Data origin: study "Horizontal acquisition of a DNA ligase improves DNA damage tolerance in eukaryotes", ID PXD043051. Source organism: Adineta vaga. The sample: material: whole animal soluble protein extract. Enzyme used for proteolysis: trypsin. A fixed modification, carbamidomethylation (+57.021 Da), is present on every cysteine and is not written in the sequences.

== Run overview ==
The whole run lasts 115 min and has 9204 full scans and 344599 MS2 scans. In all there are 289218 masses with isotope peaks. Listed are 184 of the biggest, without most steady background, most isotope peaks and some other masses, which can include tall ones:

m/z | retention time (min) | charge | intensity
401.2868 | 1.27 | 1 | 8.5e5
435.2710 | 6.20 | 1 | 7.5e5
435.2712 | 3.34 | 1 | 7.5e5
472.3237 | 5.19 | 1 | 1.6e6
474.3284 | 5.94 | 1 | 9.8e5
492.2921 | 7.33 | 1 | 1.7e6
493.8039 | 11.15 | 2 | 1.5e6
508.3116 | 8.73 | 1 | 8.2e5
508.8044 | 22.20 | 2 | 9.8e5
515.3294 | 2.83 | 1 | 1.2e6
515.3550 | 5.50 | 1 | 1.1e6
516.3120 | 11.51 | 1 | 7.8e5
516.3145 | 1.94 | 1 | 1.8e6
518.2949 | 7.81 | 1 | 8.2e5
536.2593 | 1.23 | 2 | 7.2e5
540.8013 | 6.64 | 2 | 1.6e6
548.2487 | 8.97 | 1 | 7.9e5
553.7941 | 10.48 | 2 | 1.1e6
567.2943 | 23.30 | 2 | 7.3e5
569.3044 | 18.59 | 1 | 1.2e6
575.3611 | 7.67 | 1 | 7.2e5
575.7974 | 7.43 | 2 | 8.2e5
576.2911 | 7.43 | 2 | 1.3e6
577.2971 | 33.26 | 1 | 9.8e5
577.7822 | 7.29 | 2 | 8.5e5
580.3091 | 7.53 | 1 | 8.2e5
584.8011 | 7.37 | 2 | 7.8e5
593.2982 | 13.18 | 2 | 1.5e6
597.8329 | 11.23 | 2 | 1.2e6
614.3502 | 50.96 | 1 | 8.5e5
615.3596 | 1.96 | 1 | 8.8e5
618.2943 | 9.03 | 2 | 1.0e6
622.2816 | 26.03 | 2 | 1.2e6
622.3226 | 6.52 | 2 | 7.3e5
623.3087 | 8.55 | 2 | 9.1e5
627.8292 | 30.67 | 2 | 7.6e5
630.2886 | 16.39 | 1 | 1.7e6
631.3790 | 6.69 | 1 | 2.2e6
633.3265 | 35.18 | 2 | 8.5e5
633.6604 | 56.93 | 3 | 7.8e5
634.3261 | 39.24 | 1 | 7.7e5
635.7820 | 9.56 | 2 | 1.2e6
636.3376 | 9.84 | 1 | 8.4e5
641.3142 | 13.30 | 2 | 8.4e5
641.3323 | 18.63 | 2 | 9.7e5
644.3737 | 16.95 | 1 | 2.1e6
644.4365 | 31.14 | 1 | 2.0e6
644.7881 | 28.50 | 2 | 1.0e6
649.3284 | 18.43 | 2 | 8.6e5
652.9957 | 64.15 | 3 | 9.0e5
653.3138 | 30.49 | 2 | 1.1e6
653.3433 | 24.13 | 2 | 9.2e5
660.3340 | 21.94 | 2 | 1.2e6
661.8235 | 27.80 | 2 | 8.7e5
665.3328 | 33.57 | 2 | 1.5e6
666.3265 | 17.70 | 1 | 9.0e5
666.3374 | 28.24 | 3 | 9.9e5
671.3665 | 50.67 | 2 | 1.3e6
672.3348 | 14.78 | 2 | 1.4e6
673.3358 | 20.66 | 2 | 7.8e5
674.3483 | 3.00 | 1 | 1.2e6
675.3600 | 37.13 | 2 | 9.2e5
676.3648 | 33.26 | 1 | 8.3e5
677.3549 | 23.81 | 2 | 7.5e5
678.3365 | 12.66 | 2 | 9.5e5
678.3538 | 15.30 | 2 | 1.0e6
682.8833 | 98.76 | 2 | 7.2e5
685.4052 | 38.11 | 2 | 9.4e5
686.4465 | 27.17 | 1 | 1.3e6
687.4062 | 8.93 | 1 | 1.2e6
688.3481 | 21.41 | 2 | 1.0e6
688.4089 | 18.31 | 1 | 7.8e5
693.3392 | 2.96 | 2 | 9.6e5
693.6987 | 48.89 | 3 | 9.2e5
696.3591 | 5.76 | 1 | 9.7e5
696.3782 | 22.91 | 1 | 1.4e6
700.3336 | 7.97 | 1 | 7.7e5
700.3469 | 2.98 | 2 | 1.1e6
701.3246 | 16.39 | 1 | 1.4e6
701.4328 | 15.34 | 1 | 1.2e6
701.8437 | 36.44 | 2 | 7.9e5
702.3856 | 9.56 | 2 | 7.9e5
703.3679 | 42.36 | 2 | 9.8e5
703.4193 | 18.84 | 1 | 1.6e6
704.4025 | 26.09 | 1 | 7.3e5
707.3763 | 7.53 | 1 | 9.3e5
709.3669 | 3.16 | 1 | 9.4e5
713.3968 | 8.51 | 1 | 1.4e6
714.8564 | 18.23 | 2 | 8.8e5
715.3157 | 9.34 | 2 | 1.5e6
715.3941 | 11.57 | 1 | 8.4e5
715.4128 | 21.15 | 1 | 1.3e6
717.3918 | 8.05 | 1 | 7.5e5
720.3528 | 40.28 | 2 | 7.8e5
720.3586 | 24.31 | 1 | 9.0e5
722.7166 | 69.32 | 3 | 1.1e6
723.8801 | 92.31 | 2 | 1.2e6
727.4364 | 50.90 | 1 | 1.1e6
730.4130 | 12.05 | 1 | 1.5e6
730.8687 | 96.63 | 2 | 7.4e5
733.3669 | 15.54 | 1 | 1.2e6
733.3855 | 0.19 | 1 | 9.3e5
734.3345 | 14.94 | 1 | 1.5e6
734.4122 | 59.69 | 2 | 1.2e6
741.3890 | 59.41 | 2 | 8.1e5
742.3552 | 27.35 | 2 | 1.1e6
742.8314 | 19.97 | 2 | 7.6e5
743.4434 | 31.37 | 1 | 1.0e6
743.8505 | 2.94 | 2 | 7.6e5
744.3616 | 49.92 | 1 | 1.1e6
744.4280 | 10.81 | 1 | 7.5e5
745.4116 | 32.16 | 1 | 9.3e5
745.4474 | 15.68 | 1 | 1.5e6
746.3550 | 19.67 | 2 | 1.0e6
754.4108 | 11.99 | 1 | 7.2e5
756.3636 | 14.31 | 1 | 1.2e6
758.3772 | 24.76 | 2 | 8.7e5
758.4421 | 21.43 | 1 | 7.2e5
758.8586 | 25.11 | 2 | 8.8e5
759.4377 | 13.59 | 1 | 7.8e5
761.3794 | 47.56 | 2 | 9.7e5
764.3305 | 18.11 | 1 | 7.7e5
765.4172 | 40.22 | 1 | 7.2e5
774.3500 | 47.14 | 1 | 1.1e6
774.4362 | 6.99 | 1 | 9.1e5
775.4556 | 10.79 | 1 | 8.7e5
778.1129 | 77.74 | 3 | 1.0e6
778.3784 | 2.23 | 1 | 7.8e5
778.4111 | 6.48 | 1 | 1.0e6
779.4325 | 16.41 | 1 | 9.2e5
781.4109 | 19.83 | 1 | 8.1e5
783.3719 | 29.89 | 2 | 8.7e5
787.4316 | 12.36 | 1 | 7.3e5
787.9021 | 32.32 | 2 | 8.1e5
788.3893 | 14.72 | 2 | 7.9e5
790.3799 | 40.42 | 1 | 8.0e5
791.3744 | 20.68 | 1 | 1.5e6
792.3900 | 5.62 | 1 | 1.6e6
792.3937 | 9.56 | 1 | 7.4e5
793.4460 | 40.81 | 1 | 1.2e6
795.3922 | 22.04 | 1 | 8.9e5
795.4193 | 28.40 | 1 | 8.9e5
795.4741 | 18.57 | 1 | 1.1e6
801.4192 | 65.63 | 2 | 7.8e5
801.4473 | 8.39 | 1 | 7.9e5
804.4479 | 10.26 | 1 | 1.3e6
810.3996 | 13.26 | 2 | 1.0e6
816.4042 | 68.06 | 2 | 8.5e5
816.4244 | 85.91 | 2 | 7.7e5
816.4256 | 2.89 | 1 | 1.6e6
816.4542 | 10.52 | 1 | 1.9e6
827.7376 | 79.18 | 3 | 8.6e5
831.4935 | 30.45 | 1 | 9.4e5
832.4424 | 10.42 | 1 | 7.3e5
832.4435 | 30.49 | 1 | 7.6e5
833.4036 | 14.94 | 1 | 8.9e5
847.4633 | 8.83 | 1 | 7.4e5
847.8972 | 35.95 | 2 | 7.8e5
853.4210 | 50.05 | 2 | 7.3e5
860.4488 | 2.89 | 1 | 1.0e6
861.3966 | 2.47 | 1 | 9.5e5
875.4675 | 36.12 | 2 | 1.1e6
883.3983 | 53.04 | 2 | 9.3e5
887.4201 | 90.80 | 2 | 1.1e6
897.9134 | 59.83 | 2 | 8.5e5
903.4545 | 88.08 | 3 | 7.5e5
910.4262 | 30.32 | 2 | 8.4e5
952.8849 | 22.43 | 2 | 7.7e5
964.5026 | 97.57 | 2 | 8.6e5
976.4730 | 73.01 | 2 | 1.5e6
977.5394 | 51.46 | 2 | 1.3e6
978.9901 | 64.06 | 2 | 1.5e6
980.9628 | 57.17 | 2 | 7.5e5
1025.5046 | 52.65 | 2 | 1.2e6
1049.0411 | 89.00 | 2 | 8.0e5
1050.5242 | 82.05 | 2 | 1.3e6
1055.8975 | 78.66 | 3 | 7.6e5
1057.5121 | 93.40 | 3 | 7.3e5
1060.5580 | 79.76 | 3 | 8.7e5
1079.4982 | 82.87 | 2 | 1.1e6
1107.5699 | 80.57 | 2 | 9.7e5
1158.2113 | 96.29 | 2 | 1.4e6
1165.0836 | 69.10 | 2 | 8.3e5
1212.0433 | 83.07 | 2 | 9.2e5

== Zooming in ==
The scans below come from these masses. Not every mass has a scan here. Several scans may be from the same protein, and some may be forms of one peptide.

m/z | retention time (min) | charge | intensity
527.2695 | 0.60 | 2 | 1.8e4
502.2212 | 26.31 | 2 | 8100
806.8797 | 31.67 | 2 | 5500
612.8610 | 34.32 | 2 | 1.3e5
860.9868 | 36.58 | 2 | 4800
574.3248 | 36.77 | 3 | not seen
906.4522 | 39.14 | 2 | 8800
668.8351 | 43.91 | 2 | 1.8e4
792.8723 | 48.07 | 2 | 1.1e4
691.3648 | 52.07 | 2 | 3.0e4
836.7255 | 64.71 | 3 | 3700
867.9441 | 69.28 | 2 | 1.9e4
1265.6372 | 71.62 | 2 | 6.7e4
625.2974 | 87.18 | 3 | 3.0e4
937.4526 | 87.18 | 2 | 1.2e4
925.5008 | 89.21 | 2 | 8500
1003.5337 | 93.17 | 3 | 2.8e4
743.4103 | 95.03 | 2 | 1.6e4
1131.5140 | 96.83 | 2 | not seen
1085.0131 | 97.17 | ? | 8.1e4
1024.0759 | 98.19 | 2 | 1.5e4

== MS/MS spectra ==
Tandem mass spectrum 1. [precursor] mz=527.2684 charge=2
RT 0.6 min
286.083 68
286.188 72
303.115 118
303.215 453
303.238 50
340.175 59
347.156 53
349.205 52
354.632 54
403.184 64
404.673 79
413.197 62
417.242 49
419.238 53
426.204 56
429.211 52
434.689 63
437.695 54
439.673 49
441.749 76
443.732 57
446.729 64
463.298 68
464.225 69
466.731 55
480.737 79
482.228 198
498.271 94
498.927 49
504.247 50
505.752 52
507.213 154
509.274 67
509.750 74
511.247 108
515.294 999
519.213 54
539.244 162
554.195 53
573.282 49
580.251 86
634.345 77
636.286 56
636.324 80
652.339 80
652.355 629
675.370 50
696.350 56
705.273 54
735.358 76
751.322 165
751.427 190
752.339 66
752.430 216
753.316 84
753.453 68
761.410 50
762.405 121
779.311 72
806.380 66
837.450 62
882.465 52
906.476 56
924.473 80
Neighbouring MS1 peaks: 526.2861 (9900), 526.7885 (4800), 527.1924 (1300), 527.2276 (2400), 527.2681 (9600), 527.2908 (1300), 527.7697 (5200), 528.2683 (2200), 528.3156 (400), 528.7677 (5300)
Peaks accounted for:
m/z 286.083: b3-NH3
m/z 286.188: y2-NH3
m/z 303.115: b3
m/z 303.215: y2
m/z 498.271: y4-NH3
m/z 511.247: a5
m/z 515.294: y4
m/z 539.244: b5
m/z 634.345: y5-H2O
m/z 636.286: b6
m/z 652.355: y5
m/z 751.322: b7
m/z 751.427: y6
m/z 882.465: y7
Proposed sequence: GNMVHPDKR, probability 0.75

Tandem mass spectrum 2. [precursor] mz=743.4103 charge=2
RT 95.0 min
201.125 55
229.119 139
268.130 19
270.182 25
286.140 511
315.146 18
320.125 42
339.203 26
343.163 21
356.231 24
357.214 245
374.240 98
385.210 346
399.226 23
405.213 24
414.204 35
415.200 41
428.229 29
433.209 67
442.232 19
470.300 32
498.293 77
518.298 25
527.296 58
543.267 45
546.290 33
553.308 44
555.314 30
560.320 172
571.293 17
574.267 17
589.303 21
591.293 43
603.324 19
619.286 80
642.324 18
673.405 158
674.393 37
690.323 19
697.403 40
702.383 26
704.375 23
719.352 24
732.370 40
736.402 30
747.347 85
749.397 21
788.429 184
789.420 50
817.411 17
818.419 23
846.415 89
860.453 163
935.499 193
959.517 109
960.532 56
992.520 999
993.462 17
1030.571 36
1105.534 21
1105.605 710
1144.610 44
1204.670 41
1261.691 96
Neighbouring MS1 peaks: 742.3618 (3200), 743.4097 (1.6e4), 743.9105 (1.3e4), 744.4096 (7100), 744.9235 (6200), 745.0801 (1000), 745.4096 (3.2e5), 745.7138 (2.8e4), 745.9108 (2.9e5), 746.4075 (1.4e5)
Peaks accounted for:
m/z 201.125: a2
m/z 229.119: b2
m/z 697.403: y5
m/z 789.420: b7
m/z 860.453: y6
m/z 959.517: y7
m/z 1030.571: y8
m/z 1144.610: y9
Proposed sequence: IDINAVYYFLVR, probability 0.90

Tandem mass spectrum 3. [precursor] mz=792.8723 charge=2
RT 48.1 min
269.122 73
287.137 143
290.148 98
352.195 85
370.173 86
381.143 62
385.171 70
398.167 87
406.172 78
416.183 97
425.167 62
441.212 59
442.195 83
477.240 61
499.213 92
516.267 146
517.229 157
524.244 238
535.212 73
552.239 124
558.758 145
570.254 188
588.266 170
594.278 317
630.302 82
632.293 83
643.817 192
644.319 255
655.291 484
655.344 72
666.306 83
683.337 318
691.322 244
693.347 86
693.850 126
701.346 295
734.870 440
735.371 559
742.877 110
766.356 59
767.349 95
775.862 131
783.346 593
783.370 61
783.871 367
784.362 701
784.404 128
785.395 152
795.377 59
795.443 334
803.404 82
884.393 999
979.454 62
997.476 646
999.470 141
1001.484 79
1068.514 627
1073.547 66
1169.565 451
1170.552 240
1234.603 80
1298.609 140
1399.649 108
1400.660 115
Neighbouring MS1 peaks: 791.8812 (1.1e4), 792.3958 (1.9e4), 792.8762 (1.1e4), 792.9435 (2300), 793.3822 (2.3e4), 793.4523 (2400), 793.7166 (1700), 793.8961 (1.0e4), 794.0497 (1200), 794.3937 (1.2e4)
Peaks accounted for:
m/z 269.122: b3-H2O
m/z 287.137: b3
m/z 290.148: y2
m/z 398.167: b4-H2O
m/z 416.183: b4
m/z 499.213: b5-H2O
m/z 517.229: b5
m/z 524.244: y4
m/z 570.254: b6-H2O
m/z 588.266: b6
m/z 655.291: y5
m/z 683.337: b7-H2O
m/z 691.322: y12-H2O++
m/z 701.346: b7
m/z 783.346: y6
m/z 783.871: precursor-H2O++
m/z 784.362: precursor-NH3++
m/z 884.393: y7
m/z 979.454: y8-H2O
m/z 997.476: y8
m/z 1068.514: y9
m/z 1169.565: y10
m/z 1298.609: y11
m/z 1399.649: y12
m/z 1400.660: y12 isotope
Proposed sequence: GQTETALTQMSFDR, probability 0.99

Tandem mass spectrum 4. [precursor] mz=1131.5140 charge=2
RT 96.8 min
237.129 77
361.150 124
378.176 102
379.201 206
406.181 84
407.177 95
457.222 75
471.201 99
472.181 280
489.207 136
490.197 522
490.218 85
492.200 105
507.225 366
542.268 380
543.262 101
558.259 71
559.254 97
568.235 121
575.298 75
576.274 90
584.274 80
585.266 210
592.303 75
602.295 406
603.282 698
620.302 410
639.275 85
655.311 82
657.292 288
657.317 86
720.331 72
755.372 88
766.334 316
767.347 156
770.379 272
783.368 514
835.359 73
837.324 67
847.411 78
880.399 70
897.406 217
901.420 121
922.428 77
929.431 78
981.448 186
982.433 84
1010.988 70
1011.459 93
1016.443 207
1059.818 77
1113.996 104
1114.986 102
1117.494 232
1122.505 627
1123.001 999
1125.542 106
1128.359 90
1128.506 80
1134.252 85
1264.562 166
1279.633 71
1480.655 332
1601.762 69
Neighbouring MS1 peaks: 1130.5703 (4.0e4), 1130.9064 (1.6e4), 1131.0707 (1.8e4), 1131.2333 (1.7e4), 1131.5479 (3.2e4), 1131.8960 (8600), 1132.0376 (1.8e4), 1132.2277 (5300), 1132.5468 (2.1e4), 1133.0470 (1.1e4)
Peaks accounted for:
m/z 378.176: a3
m/z 379.201: y3
m/z 489.207: b4-H2O
m/z 490.197: b4-NH3
m/z 507.225: b4
m/z 542.268: y4
m/z 559.254: y9++
m/z 602.295: b5-H2O
m/z 603.282: b5-NH3
m/z 620.302: b5
m/z 639.275: y5-H2O
m/z 657.292: y5
m/z 755.372: a6
m/z 766.334: b6-NH3
m/z 770.379: y6
m/z 783.368: b6
m/z 880.399: b7-NH3
m/z 897.406: b7
m/z 901.420: y7
m/z 981.448: b8-NH3
m/z 1016.443: y8
m/z 1117.494: y9
m/z 1122.505: precursor-H2O++
m/z 1123.001: precursor-NH3++
m/z 1128.506: b9-NH3
m/z 1264.562: y10
Proposed sequence: QNYTLYNTFTDMIDYMTK, probability 0.99

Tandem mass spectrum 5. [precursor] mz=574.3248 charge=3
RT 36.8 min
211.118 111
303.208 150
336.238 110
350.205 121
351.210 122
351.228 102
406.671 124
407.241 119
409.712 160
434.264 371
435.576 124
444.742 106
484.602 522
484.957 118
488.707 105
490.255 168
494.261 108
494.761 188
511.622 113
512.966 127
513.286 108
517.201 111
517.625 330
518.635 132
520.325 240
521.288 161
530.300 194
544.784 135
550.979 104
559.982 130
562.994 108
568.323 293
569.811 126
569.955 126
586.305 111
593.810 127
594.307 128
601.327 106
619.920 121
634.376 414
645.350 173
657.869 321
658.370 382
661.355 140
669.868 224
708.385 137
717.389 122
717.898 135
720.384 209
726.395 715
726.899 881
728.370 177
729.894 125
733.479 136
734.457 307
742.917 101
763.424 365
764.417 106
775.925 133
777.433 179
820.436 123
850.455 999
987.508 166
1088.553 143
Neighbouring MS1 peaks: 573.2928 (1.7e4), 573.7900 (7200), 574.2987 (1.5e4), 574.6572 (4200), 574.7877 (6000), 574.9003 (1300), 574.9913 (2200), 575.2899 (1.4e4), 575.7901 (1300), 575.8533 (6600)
Peaks accounted for: none made
Proposed sequence: unassigned

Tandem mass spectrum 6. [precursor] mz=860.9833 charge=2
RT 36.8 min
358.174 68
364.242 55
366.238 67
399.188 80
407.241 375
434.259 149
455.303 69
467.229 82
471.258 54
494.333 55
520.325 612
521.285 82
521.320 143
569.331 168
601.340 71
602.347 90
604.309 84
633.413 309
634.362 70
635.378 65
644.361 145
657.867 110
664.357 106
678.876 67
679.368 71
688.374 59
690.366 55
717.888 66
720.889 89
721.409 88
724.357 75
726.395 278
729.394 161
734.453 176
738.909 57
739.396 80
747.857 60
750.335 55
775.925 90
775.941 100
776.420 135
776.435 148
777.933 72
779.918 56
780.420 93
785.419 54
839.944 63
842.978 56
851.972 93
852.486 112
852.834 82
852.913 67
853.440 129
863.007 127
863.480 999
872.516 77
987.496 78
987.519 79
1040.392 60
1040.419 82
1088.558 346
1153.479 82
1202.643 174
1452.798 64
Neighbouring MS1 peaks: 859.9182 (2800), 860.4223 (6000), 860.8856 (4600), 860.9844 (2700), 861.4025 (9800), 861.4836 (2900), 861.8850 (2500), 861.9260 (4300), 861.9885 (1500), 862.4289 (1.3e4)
Peaks accounted for:
m/z 407.241: b4
m/z 434.259: y4
m/z 467.229: internal-H(+15.99)AEL
m/z 520.325: b5
m/z 521.285: y5
m/z 633.413: b6
m/z 644.361: b12++
m/z 657.867: y12++
m/z 678.876: b13-H2O++
m/z 717.888: y13-NH3++
m/z 726.395: y13++
m/z 729.394: b14-H2O++
m/z 734.453: b7
m/z 775.925: y14++
m/z 776.420: y14++ isotope
m/z 851.972: precursor-H2O++
m/z 852.486: precursor-NH3++
m/z 987.519: y9
m/z 1088.558: y10
Proposed sequence: AVVHLITH(+15.99)AELSSTVK, probability 0.70

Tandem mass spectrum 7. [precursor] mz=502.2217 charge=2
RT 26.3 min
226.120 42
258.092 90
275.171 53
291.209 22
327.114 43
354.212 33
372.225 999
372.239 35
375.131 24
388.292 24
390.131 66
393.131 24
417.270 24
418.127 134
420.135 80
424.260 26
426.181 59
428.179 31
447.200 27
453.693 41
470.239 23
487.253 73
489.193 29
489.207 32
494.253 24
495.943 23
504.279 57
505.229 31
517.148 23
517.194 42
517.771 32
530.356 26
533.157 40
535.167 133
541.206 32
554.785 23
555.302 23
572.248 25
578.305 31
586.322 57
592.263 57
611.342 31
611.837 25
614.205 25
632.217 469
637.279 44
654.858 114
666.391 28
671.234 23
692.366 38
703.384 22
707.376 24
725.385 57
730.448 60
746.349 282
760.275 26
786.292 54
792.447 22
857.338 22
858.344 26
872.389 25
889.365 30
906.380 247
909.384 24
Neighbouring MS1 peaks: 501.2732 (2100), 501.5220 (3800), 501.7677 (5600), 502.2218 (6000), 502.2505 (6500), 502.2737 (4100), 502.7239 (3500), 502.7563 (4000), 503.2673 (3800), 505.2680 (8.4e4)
Peaks accounted for:
m/z 226.120: internal-PGA
m/z 258.092: b2
m/z 275.171: y3
m/z 354.212: y4-H2O
m/z 372.225: y4
m/z 390.131: a3
m/z 418.127: b3
m/z 420.135: internal-CCV
m/z 453.693: y8++
m/z 487.253: y5
m/z 489.193: a4
m/z 517.194: b4
m/z 535.167: internal-CCVD
m/z 586.322: y6
m/z 614.205: b5-H2O
m/z 632.217: b5
m/z 746.349: y7
m/z 786.292: b7
m/z 857.338: b8
m/z 889.365: y8-NH3
m/z 906.380: y8
Proposed sequence: PCCVDPGAK, probability 0.99

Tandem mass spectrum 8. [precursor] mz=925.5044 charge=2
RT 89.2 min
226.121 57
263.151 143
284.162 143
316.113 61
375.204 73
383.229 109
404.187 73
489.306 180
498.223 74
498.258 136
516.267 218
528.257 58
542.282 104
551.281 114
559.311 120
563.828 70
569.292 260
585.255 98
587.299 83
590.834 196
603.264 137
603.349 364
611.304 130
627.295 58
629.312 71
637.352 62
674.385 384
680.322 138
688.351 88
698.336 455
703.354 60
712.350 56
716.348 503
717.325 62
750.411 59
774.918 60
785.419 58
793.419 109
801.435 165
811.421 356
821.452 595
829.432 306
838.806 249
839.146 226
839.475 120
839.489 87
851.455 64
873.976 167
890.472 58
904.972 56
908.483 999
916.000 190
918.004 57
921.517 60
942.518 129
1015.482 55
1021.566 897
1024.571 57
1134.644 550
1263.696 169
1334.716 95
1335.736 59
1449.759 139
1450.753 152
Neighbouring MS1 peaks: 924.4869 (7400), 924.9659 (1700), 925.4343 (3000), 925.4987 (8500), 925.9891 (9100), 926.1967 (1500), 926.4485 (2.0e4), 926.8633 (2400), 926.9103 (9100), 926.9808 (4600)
Peaks accounted for: none made
Proposed sequence: unassigned

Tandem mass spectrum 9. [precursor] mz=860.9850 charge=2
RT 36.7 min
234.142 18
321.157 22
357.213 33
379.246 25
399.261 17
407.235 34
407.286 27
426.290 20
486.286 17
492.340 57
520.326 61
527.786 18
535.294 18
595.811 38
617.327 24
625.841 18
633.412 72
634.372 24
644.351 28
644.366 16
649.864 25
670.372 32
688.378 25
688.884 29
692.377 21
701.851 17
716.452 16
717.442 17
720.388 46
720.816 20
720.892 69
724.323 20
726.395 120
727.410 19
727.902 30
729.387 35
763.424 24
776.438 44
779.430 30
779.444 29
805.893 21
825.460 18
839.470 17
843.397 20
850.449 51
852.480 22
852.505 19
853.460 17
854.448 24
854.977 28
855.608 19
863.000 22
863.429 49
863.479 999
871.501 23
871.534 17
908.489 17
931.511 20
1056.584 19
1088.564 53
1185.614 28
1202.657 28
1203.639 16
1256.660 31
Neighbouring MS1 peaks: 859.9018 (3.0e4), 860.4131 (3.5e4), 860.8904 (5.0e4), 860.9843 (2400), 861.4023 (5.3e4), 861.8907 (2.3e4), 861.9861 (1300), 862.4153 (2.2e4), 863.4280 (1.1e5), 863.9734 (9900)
Peaks accounted for: none made
Proposed sequence: unassigned

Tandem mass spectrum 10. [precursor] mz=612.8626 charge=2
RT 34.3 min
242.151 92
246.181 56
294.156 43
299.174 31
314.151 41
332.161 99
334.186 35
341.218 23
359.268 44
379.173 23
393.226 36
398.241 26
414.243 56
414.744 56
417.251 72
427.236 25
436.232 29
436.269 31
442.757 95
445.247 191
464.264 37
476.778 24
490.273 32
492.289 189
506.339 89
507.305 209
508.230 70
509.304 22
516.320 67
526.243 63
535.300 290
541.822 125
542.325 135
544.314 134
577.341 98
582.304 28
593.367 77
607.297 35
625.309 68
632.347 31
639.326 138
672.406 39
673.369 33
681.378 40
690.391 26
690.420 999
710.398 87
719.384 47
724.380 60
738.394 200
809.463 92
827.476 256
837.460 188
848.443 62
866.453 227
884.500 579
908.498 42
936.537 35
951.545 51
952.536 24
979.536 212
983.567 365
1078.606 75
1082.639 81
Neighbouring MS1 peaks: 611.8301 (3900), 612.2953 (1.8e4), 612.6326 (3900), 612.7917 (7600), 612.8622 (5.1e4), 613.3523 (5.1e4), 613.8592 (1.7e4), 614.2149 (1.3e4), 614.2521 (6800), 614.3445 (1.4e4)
Peaks accounted for:
m/z 246.181: y2
m/z 314.151: internal-PSF-H2O
m/z 332.161: internal-PSF
m/z 341.218: internal-AVVA
m/z 359.268: y3
m/z 398.241: b5
m/z 414.243: y7++
m/z 414.744: y7++ isotope
m/z 445.247: internal-PSFL
m/z 490.273: b10++
m/z 506.339: y4
m/z 507.305: a6
m/z 535.300: b6
m/z 544.314: internal-PSFLV
m/z 593.367: y5
m/z 632.347: b7
m/z 672.406: y6-H2O
m/z 690.420: y6
m/z 719.384: b8
m/z 809.463: y7-H2O
m/z 827.476: y7
m/z 848.443: b9-H2O
m/z 866.453: b9
m/z 951.545: a10
m/z 979.536: b10
m/z 1078.606: b11
Proposed sequence: GAVVAHPSFLVK, probability 0.98

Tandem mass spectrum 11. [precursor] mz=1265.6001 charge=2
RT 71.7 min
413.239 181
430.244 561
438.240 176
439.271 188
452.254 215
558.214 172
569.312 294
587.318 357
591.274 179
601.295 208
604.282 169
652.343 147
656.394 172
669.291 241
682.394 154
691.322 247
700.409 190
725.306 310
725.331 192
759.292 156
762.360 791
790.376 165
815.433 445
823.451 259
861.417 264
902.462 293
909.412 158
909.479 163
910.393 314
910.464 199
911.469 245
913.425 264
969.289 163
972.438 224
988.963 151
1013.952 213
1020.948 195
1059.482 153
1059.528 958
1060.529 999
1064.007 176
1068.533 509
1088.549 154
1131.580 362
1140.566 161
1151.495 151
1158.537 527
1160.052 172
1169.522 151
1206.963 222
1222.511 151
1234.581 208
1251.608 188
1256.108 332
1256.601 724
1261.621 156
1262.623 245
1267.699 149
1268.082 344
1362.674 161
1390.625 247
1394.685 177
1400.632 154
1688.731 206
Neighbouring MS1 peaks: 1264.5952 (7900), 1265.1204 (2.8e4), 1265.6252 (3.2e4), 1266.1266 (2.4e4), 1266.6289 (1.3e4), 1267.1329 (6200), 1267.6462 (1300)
Peaks accounted for: none made
Proposed sequence: unidentified

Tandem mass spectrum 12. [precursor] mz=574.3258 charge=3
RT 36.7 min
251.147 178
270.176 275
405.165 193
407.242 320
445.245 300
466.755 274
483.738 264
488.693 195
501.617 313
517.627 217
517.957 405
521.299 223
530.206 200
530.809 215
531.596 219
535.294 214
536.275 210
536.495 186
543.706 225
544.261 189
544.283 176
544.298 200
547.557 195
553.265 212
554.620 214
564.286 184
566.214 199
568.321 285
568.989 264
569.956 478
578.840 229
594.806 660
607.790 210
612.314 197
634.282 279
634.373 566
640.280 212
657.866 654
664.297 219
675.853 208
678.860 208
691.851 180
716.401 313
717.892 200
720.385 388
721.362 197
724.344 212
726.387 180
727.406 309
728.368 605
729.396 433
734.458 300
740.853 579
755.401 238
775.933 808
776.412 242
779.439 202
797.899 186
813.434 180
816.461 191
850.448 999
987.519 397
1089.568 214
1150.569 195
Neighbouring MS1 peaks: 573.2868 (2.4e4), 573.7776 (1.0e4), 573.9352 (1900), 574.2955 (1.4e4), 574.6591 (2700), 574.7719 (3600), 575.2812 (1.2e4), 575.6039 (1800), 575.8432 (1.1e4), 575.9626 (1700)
Peaks accounted for: none made
Proposed sequence: unknown

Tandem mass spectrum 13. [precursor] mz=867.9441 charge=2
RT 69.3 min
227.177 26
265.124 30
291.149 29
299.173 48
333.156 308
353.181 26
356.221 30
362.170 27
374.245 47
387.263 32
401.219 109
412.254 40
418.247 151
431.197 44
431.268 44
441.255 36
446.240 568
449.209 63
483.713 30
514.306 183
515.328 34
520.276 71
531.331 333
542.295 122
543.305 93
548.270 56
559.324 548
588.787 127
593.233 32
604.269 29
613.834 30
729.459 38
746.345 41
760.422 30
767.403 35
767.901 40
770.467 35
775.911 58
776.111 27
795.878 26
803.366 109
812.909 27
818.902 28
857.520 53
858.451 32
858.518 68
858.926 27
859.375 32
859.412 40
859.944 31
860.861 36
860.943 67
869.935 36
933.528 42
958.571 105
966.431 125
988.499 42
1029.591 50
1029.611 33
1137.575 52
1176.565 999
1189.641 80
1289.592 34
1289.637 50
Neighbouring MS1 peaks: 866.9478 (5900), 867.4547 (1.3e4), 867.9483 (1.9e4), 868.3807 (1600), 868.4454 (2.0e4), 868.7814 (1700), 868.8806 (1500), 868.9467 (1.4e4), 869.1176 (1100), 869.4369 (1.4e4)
Peaks accounted for:
m/z 227.177: internal-LI
m/z 299.173: internal-GQL
m/z 333.156: b3
m/z 412.254: internal-GQLI
m/z 418.247: a4
m/z 446.240: b4
m/z 483.713: y8++
m/z 531.331: a5
m/z 542.295: b5-NH3
m/z 559.324: b5
m/z 588.787: y10++
m/z 746.345: y6
m/z 803.366: y7
m/z 966.431: y8
m/z 1176.565: y10
m/z 1289.637: y11
Proposed sequence: FGQLIPLYGNDQVDR, probability 0.90

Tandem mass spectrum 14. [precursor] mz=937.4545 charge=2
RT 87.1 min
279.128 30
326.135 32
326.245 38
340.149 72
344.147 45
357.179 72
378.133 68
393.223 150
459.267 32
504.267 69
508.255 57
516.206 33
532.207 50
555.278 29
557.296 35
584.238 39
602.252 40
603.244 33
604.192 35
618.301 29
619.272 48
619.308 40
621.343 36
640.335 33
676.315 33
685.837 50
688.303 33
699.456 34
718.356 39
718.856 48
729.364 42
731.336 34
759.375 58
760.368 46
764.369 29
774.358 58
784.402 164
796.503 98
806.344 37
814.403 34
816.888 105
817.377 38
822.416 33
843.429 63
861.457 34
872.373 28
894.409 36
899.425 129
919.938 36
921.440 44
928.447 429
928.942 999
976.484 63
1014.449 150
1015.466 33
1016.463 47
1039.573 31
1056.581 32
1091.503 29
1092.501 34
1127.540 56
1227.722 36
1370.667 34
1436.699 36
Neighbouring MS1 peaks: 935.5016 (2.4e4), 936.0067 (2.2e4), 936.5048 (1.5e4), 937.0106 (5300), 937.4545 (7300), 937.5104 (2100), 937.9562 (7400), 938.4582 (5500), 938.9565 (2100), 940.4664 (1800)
Peaks accounted for: none made
Proposed sequence: none found

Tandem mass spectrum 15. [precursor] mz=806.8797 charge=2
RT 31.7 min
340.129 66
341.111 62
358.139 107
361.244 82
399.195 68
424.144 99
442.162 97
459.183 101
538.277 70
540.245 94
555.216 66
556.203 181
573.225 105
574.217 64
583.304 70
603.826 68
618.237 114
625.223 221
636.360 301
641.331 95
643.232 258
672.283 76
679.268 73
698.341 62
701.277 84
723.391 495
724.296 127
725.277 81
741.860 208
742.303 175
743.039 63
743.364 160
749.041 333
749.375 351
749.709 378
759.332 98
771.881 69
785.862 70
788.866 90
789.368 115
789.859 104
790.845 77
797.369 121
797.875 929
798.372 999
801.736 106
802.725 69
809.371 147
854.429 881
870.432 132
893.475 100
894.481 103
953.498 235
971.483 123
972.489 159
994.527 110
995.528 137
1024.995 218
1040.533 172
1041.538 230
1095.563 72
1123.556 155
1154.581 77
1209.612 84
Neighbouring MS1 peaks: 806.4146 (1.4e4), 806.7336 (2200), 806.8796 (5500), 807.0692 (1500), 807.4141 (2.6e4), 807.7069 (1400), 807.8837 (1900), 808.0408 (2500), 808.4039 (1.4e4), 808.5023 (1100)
Peaks accounted for:
m/z 340.129: b3-H2O
m/z 341.111: b3-NH3
m/z 358.139: b3
m/z 361.244: y3
m/z 442.162: b4-NH3
m/z 459.183: b4
m/z 555.216: b5-H2O
m/z 556.203: b5-NH3
m/z 573.225: b5
m/z 636.360: y6
m/z 643.232: b6-NH3
m/z 723.391: y7
m/z 742.303: b7-NH3
m/z 759.332: b7
m/z 797.875: precursor-H2O++
m/z 798.372: precursor-NH3++
m/z 854.429: y8
m/z 953.498: y9
m/z 1040.533: y10
m/z 1154.581: y11
Proposed sequence: QNDTNSVMSSTSLTK, probability 0.99

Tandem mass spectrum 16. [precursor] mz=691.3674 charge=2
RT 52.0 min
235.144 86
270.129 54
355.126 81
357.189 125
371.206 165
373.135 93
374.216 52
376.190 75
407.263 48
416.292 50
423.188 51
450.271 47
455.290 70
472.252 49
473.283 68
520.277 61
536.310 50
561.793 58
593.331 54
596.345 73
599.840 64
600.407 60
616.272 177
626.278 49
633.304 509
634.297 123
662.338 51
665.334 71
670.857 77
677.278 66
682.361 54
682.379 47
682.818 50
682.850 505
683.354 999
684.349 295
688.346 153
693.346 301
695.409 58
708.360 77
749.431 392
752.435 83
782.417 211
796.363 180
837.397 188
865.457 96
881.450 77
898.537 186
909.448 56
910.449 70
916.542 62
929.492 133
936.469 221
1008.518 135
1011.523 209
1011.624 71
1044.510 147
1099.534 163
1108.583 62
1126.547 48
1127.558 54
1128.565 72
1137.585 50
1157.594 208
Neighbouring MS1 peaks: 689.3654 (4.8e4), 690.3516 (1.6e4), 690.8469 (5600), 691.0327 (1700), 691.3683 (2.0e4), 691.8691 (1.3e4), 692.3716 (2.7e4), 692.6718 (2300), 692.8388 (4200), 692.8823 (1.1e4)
Peaks accounted for:
m/z 357.189: y4-NH3
m/z 371.206: b3
m/z 374.216: y4
m/z 473.283: y5
m/z 616.272: b5-NH3
m/z 633.304: b5
m/z 682.361: precursor-H2O++
m/z 682.850: precursor-NH3++
m/z 749.431: y7
m/z 796.363: b6
m/z 881.450: a7
m/z 909.448: b7
m/z 1008.518: b8
m/z 1011.523: y9
m/z 1126.547: y10
m/z 1127.558: y10 isotope
m/z 1128.565: y10 2nd isotope
Proposed sequence: RVDFDYIVGAAR, probability 0.99

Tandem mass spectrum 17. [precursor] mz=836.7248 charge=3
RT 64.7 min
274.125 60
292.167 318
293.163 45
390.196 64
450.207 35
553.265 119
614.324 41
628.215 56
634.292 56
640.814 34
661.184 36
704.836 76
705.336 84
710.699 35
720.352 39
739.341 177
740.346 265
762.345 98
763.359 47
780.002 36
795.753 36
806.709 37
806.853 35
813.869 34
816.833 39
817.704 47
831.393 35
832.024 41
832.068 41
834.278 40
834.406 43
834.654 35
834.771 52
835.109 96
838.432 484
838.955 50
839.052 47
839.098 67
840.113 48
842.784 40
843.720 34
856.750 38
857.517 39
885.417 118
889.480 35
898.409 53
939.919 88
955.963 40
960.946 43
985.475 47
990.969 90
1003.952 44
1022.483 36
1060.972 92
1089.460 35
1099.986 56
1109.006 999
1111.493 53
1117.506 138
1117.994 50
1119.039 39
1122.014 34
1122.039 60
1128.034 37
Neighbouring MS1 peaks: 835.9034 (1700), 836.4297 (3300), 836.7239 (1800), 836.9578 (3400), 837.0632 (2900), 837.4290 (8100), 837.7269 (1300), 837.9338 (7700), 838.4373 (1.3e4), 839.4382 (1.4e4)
Peaks accounted for: none made
Proposed sequence: not identified

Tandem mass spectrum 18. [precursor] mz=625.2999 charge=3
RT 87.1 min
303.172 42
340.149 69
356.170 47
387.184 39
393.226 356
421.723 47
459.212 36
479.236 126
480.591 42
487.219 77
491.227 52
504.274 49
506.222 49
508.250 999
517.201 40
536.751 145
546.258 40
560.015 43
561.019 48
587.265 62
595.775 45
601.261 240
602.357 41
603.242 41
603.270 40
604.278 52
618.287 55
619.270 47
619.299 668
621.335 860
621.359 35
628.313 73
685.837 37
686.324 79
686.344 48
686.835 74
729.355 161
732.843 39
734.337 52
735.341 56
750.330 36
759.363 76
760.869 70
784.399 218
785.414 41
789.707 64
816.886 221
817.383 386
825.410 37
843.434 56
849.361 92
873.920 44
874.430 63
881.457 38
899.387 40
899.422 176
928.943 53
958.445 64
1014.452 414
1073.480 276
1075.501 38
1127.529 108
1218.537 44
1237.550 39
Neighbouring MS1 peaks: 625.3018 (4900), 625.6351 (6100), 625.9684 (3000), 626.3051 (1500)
Peaks accounted for: none made
Proposed sequence: no reliable match

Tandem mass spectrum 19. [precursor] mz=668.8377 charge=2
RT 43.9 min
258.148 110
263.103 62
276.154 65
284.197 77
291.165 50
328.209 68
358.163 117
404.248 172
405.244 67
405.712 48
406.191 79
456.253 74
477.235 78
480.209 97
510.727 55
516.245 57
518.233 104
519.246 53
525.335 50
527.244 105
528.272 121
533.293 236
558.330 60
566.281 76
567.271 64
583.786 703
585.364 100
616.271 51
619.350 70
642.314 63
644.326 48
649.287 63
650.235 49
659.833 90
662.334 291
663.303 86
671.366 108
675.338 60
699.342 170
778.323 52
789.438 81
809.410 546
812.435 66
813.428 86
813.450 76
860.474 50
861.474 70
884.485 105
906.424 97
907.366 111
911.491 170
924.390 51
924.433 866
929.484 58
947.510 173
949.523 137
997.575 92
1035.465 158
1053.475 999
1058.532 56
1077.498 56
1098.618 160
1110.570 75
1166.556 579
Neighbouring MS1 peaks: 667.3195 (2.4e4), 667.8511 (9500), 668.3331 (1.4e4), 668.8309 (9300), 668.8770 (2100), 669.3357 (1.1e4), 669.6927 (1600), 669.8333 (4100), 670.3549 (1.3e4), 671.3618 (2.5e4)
Peaks accounted for:
m/z 258.148: y2-H2O
m/z 263.103: internal-DF
m/z 276.154: y2
m/z 284.197: b3
m/z 358.163: internal-IED
m/z 404.248: y3
m/z 518.233: y8-H2O++
m/z 527.244: y8++
m/z 528.272: b5
m/z 533.293: y4
m/z 583.786: y9++
m/z 644.326: y5-H2O
m/z 659.833: precursor-H2O++
m/z 662.334: y5
m/z 675.338: b6
m/z 809.410: y6
m/z 906.424: y7-H2O
m/z 924.433: y7
m/z 1035.465: y8-H2O
m/z 1053.475: y8
m/z 1166.556: y9
Proposed sequence: GIIEDFEEKEK, probability 0.99

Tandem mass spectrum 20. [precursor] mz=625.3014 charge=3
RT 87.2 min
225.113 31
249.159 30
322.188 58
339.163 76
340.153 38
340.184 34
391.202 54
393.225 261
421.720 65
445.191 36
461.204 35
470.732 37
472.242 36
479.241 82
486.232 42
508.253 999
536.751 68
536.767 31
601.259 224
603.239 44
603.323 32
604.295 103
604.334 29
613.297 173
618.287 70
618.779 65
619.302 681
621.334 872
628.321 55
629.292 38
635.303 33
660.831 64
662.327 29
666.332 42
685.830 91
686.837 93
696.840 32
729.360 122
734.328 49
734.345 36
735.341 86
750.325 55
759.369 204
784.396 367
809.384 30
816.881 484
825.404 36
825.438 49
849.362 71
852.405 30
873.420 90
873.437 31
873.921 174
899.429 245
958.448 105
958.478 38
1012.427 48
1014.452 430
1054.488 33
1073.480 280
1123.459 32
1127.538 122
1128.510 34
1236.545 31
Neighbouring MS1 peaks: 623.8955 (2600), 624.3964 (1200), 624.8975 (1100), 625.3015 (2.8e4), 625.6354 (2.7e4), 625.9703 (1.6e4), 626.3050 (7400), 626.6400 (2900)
Peaks accounted for: none made
Proposed sequence: not identified

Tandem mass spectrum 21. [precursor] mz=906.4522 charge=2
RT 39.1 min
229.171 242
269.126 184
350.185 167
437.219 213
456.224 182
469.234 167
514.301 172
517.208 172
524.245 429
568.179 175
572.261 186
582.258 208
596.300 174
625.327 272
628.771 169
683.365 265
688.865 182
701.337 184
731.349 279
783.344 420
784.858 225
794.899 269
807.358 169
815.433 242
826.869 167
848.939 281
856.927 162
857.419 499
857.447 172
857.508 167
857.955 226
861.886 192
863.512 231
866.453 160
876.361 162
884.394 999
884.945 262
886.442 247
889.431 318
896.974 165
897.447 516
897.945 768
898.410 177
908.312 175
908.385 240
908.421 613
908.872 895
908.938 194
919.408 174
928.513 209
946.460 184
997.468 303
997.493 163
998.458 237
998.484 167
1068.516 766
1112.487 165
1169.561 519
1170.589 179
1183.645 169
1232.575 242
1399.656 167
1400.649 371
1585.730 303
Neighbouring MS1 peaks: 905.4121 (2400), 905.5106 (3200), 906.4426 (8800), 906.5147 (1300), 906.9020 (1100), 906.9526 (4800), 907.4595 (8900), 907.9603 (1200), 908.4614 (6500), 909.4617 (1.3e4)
Compared with scan 3, the neutral mass is about 227.16 Da heavier. Recurring here: scan 3's y4, y6, y7, y8, y9, y10 and y12. Shifted by that mass: that scan's b3 to 514.301 (b5 here), b6 to 815.433 (b8 here), b7 to 928.513 (b9 here).
Peaks accounted for:
m/z 437.219: y3
m/z 514.301: b5
m/z 524.245: y4
m/z 625.327: b6-H2O
m/z 783.344: y6
m/z 815.433: b8
m/z 856.927: y15++
m/z 884.394: y7
m/z 897.447: precursor-H2O++
m/z 897.945: precursor-NH3++
m/z 928.513: b9
m/z 997.468: y8
m/z 1068.516: y9
m/z 1169.561: y10
m/z 1399.656: y12
Proposed sequence: VKGQTETALTQMSFDR, probability 0.99

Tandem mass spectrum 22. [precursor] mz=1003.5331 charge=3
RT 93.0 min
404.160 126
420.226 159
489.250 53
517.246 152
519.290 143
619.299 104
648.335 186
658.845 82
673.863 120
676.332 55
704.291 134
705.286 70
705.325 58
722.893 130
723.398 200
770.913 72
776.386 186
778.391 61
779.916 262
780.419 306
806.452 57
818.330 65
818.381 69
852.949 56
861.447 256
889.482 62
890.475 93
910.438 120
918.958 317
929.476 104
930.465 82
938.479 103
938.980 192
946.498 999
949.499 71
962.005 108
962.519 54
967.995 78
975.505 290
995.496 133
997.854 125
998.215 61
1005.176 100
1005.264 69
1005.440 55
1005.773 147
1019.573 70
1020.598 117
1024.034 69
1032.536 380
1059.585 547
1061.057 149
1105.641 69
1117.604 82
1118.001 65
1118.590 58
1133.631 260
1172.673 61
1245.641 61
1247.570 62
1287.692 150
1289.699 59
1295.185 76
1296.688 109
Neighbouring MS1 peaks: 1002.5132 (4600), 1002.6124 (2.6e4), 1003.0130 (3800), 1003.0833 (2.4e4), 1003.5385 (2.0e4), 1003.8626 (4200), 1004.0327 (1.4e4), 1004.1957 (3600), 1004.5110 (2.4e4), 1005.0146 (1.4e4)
Peaks accounted for: none made
Proposed sequence: unknown

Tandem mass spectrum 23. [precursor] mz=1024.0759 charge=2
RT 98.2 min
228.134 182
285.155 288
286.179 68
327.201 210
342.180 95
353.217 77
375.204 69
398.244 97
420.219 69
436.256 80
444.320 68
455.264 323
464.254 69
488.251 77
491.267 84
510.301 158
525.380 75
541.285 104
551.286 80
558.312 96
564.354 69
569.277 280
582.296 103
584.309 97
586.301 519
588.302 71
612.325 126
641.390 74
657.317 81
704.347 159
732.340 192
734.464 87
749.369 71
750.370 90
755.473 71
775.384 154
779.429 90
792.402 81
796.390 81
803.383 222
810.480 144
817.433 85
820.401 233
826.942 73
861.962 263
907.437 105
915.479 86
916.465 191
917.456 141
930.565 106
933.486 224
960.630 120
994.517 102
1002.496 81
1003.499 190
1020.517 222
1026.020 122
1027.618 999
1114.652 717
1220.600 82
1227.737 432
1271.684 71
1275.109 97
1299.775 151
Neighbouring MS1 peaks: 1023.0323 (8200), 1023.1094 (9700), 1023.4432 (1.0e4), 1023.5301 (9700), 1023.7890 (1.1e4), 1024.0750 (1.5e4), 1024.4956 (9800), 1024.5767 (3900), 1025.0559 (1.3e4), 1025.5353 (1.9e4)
Peaks accounted for:
m/z 228.134: internal-NL
m/z 285.155: b3
m/z 398.244: b4
m/z 444.320: y4
m/z 455.264: b5
m/z 569.277: b6-NH3
m/z 584.309: internal-PPLFE
m/z 586.301: b6
m/z 732.340: b7-NH3
m/z 749.369: b7
m/z 792.402: a8
m/z 803.383: b8-NH3
m/z 820.401: b8
m/z 915.479: b9-H2O
m/z 916.465: b9-NH3
m/z 930.565: y8
m/z 933.486: b9
m/z 1003.499: b10-NH3
m/z 1020.517: b10
m/z 1027.618: y9
m/z 1114.652: y10
m/z 1227.737: y11
Proposed sequence: GNLIGMYALSPPLFELLAK, probability 0.99

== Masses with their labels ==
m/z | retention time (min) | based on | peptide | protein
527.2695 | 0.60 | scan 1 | GNMVHPDKR (uncertain) | -
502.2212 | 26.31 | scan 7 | PCCVDPGAK | Dienelactone hydrolase domain-containing protein (A0A815X2T7)
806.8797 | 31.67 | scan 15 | QNDTNSVMSSTSLTK | non-specific serine/threonine protein kinase (A0A815JBV8)
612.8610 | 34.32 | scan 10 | GAVVAHPSFLVK | a variant or close relative of Dienelactone hydrolase domain-containing protein (A0A815X2T7)
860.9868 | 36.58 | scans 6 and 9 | AVVHLITH(+15.99)AELSSTVK (uncertain) | Dienelactone hydrolase domain-containing protein (A0A815X2T7), if the peptide is right
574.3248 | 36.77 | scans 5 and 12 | unknown | -
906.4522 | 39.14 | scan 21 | VKGQTETALTQMSFDR | Protein HTATIP2 (A0A815XA74)
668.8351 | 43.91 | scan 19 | GIIEDFEEKEK | a variant or close relative of Coiled-coil domain-containing protein 93 (A0A813WPG4)
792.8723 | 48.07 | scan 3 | GQTETALTQMSFDR | Protein HTATIP2 (A0A815XA74)
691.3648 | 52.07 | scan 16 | RVDFDYIVGAAR | Protein HTATIP2 (A0A815XA74)
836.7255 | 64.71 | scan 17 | unknown | -
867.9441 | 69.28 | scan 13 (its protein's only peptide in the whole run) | FGQLIPLYGNDQVDR | Costars domain-containing protein (A0A814JIZ6) (rests on one peptide)
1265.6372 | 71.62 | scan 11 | unknown | -
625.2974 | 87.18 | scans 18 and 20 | unknown | -
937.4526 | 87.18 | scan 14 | unknown | -
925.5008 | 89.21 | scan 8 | unknown | -
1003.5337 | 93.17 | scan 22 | unknown | -
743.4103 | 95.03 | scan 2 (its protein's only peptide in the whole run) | IDINAVYYFLVR | Uncharacterized protein (A0A818KLJ0) (rests on one peptide)
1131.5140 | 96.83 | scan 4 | QNYTLYNTFTDMIDYMTK | Coiled-coil domain-containing protein 93 (A0A813WPG4)
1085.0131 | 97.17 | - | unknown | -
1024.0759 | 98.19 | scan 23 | GNLIGMYALSPPLFELLAK | non-specific serine/threonine protein kinase (A0A815JBV8)

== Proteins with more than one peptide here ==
- Scans 3, 16 and 21: 3 peptides of Protein HTATIP2 (XAT740_LOCUS43176, A0A815XA74, Adineta ricciae). These scans cover residues 93-104 and 133-148 of its 229 residues.
- Scans 4 and 19: 2 peptides of Coiled-coil domain-containing protein 93 (EDS130_LOCUS7522, A0A813WPG4, Adineta ricciae) or of its close relatives.
- Scans 7 and 10: 2 peptides of Dienelactone hydrolase domain-containing protein (XAT740_LOCUS42812, A0A815X2T7, Adineta ricciae) or of its close relatives. Scan 6 may belong here too.
- Scans 15 and 23: 2 peptides of non-specific serine/threonine protein kinase (JYZ213_LOCUS36320, A0A815JBV8, Adineta steineri). These scans cover residues 525-543 and 586-600 of its 3536 residues.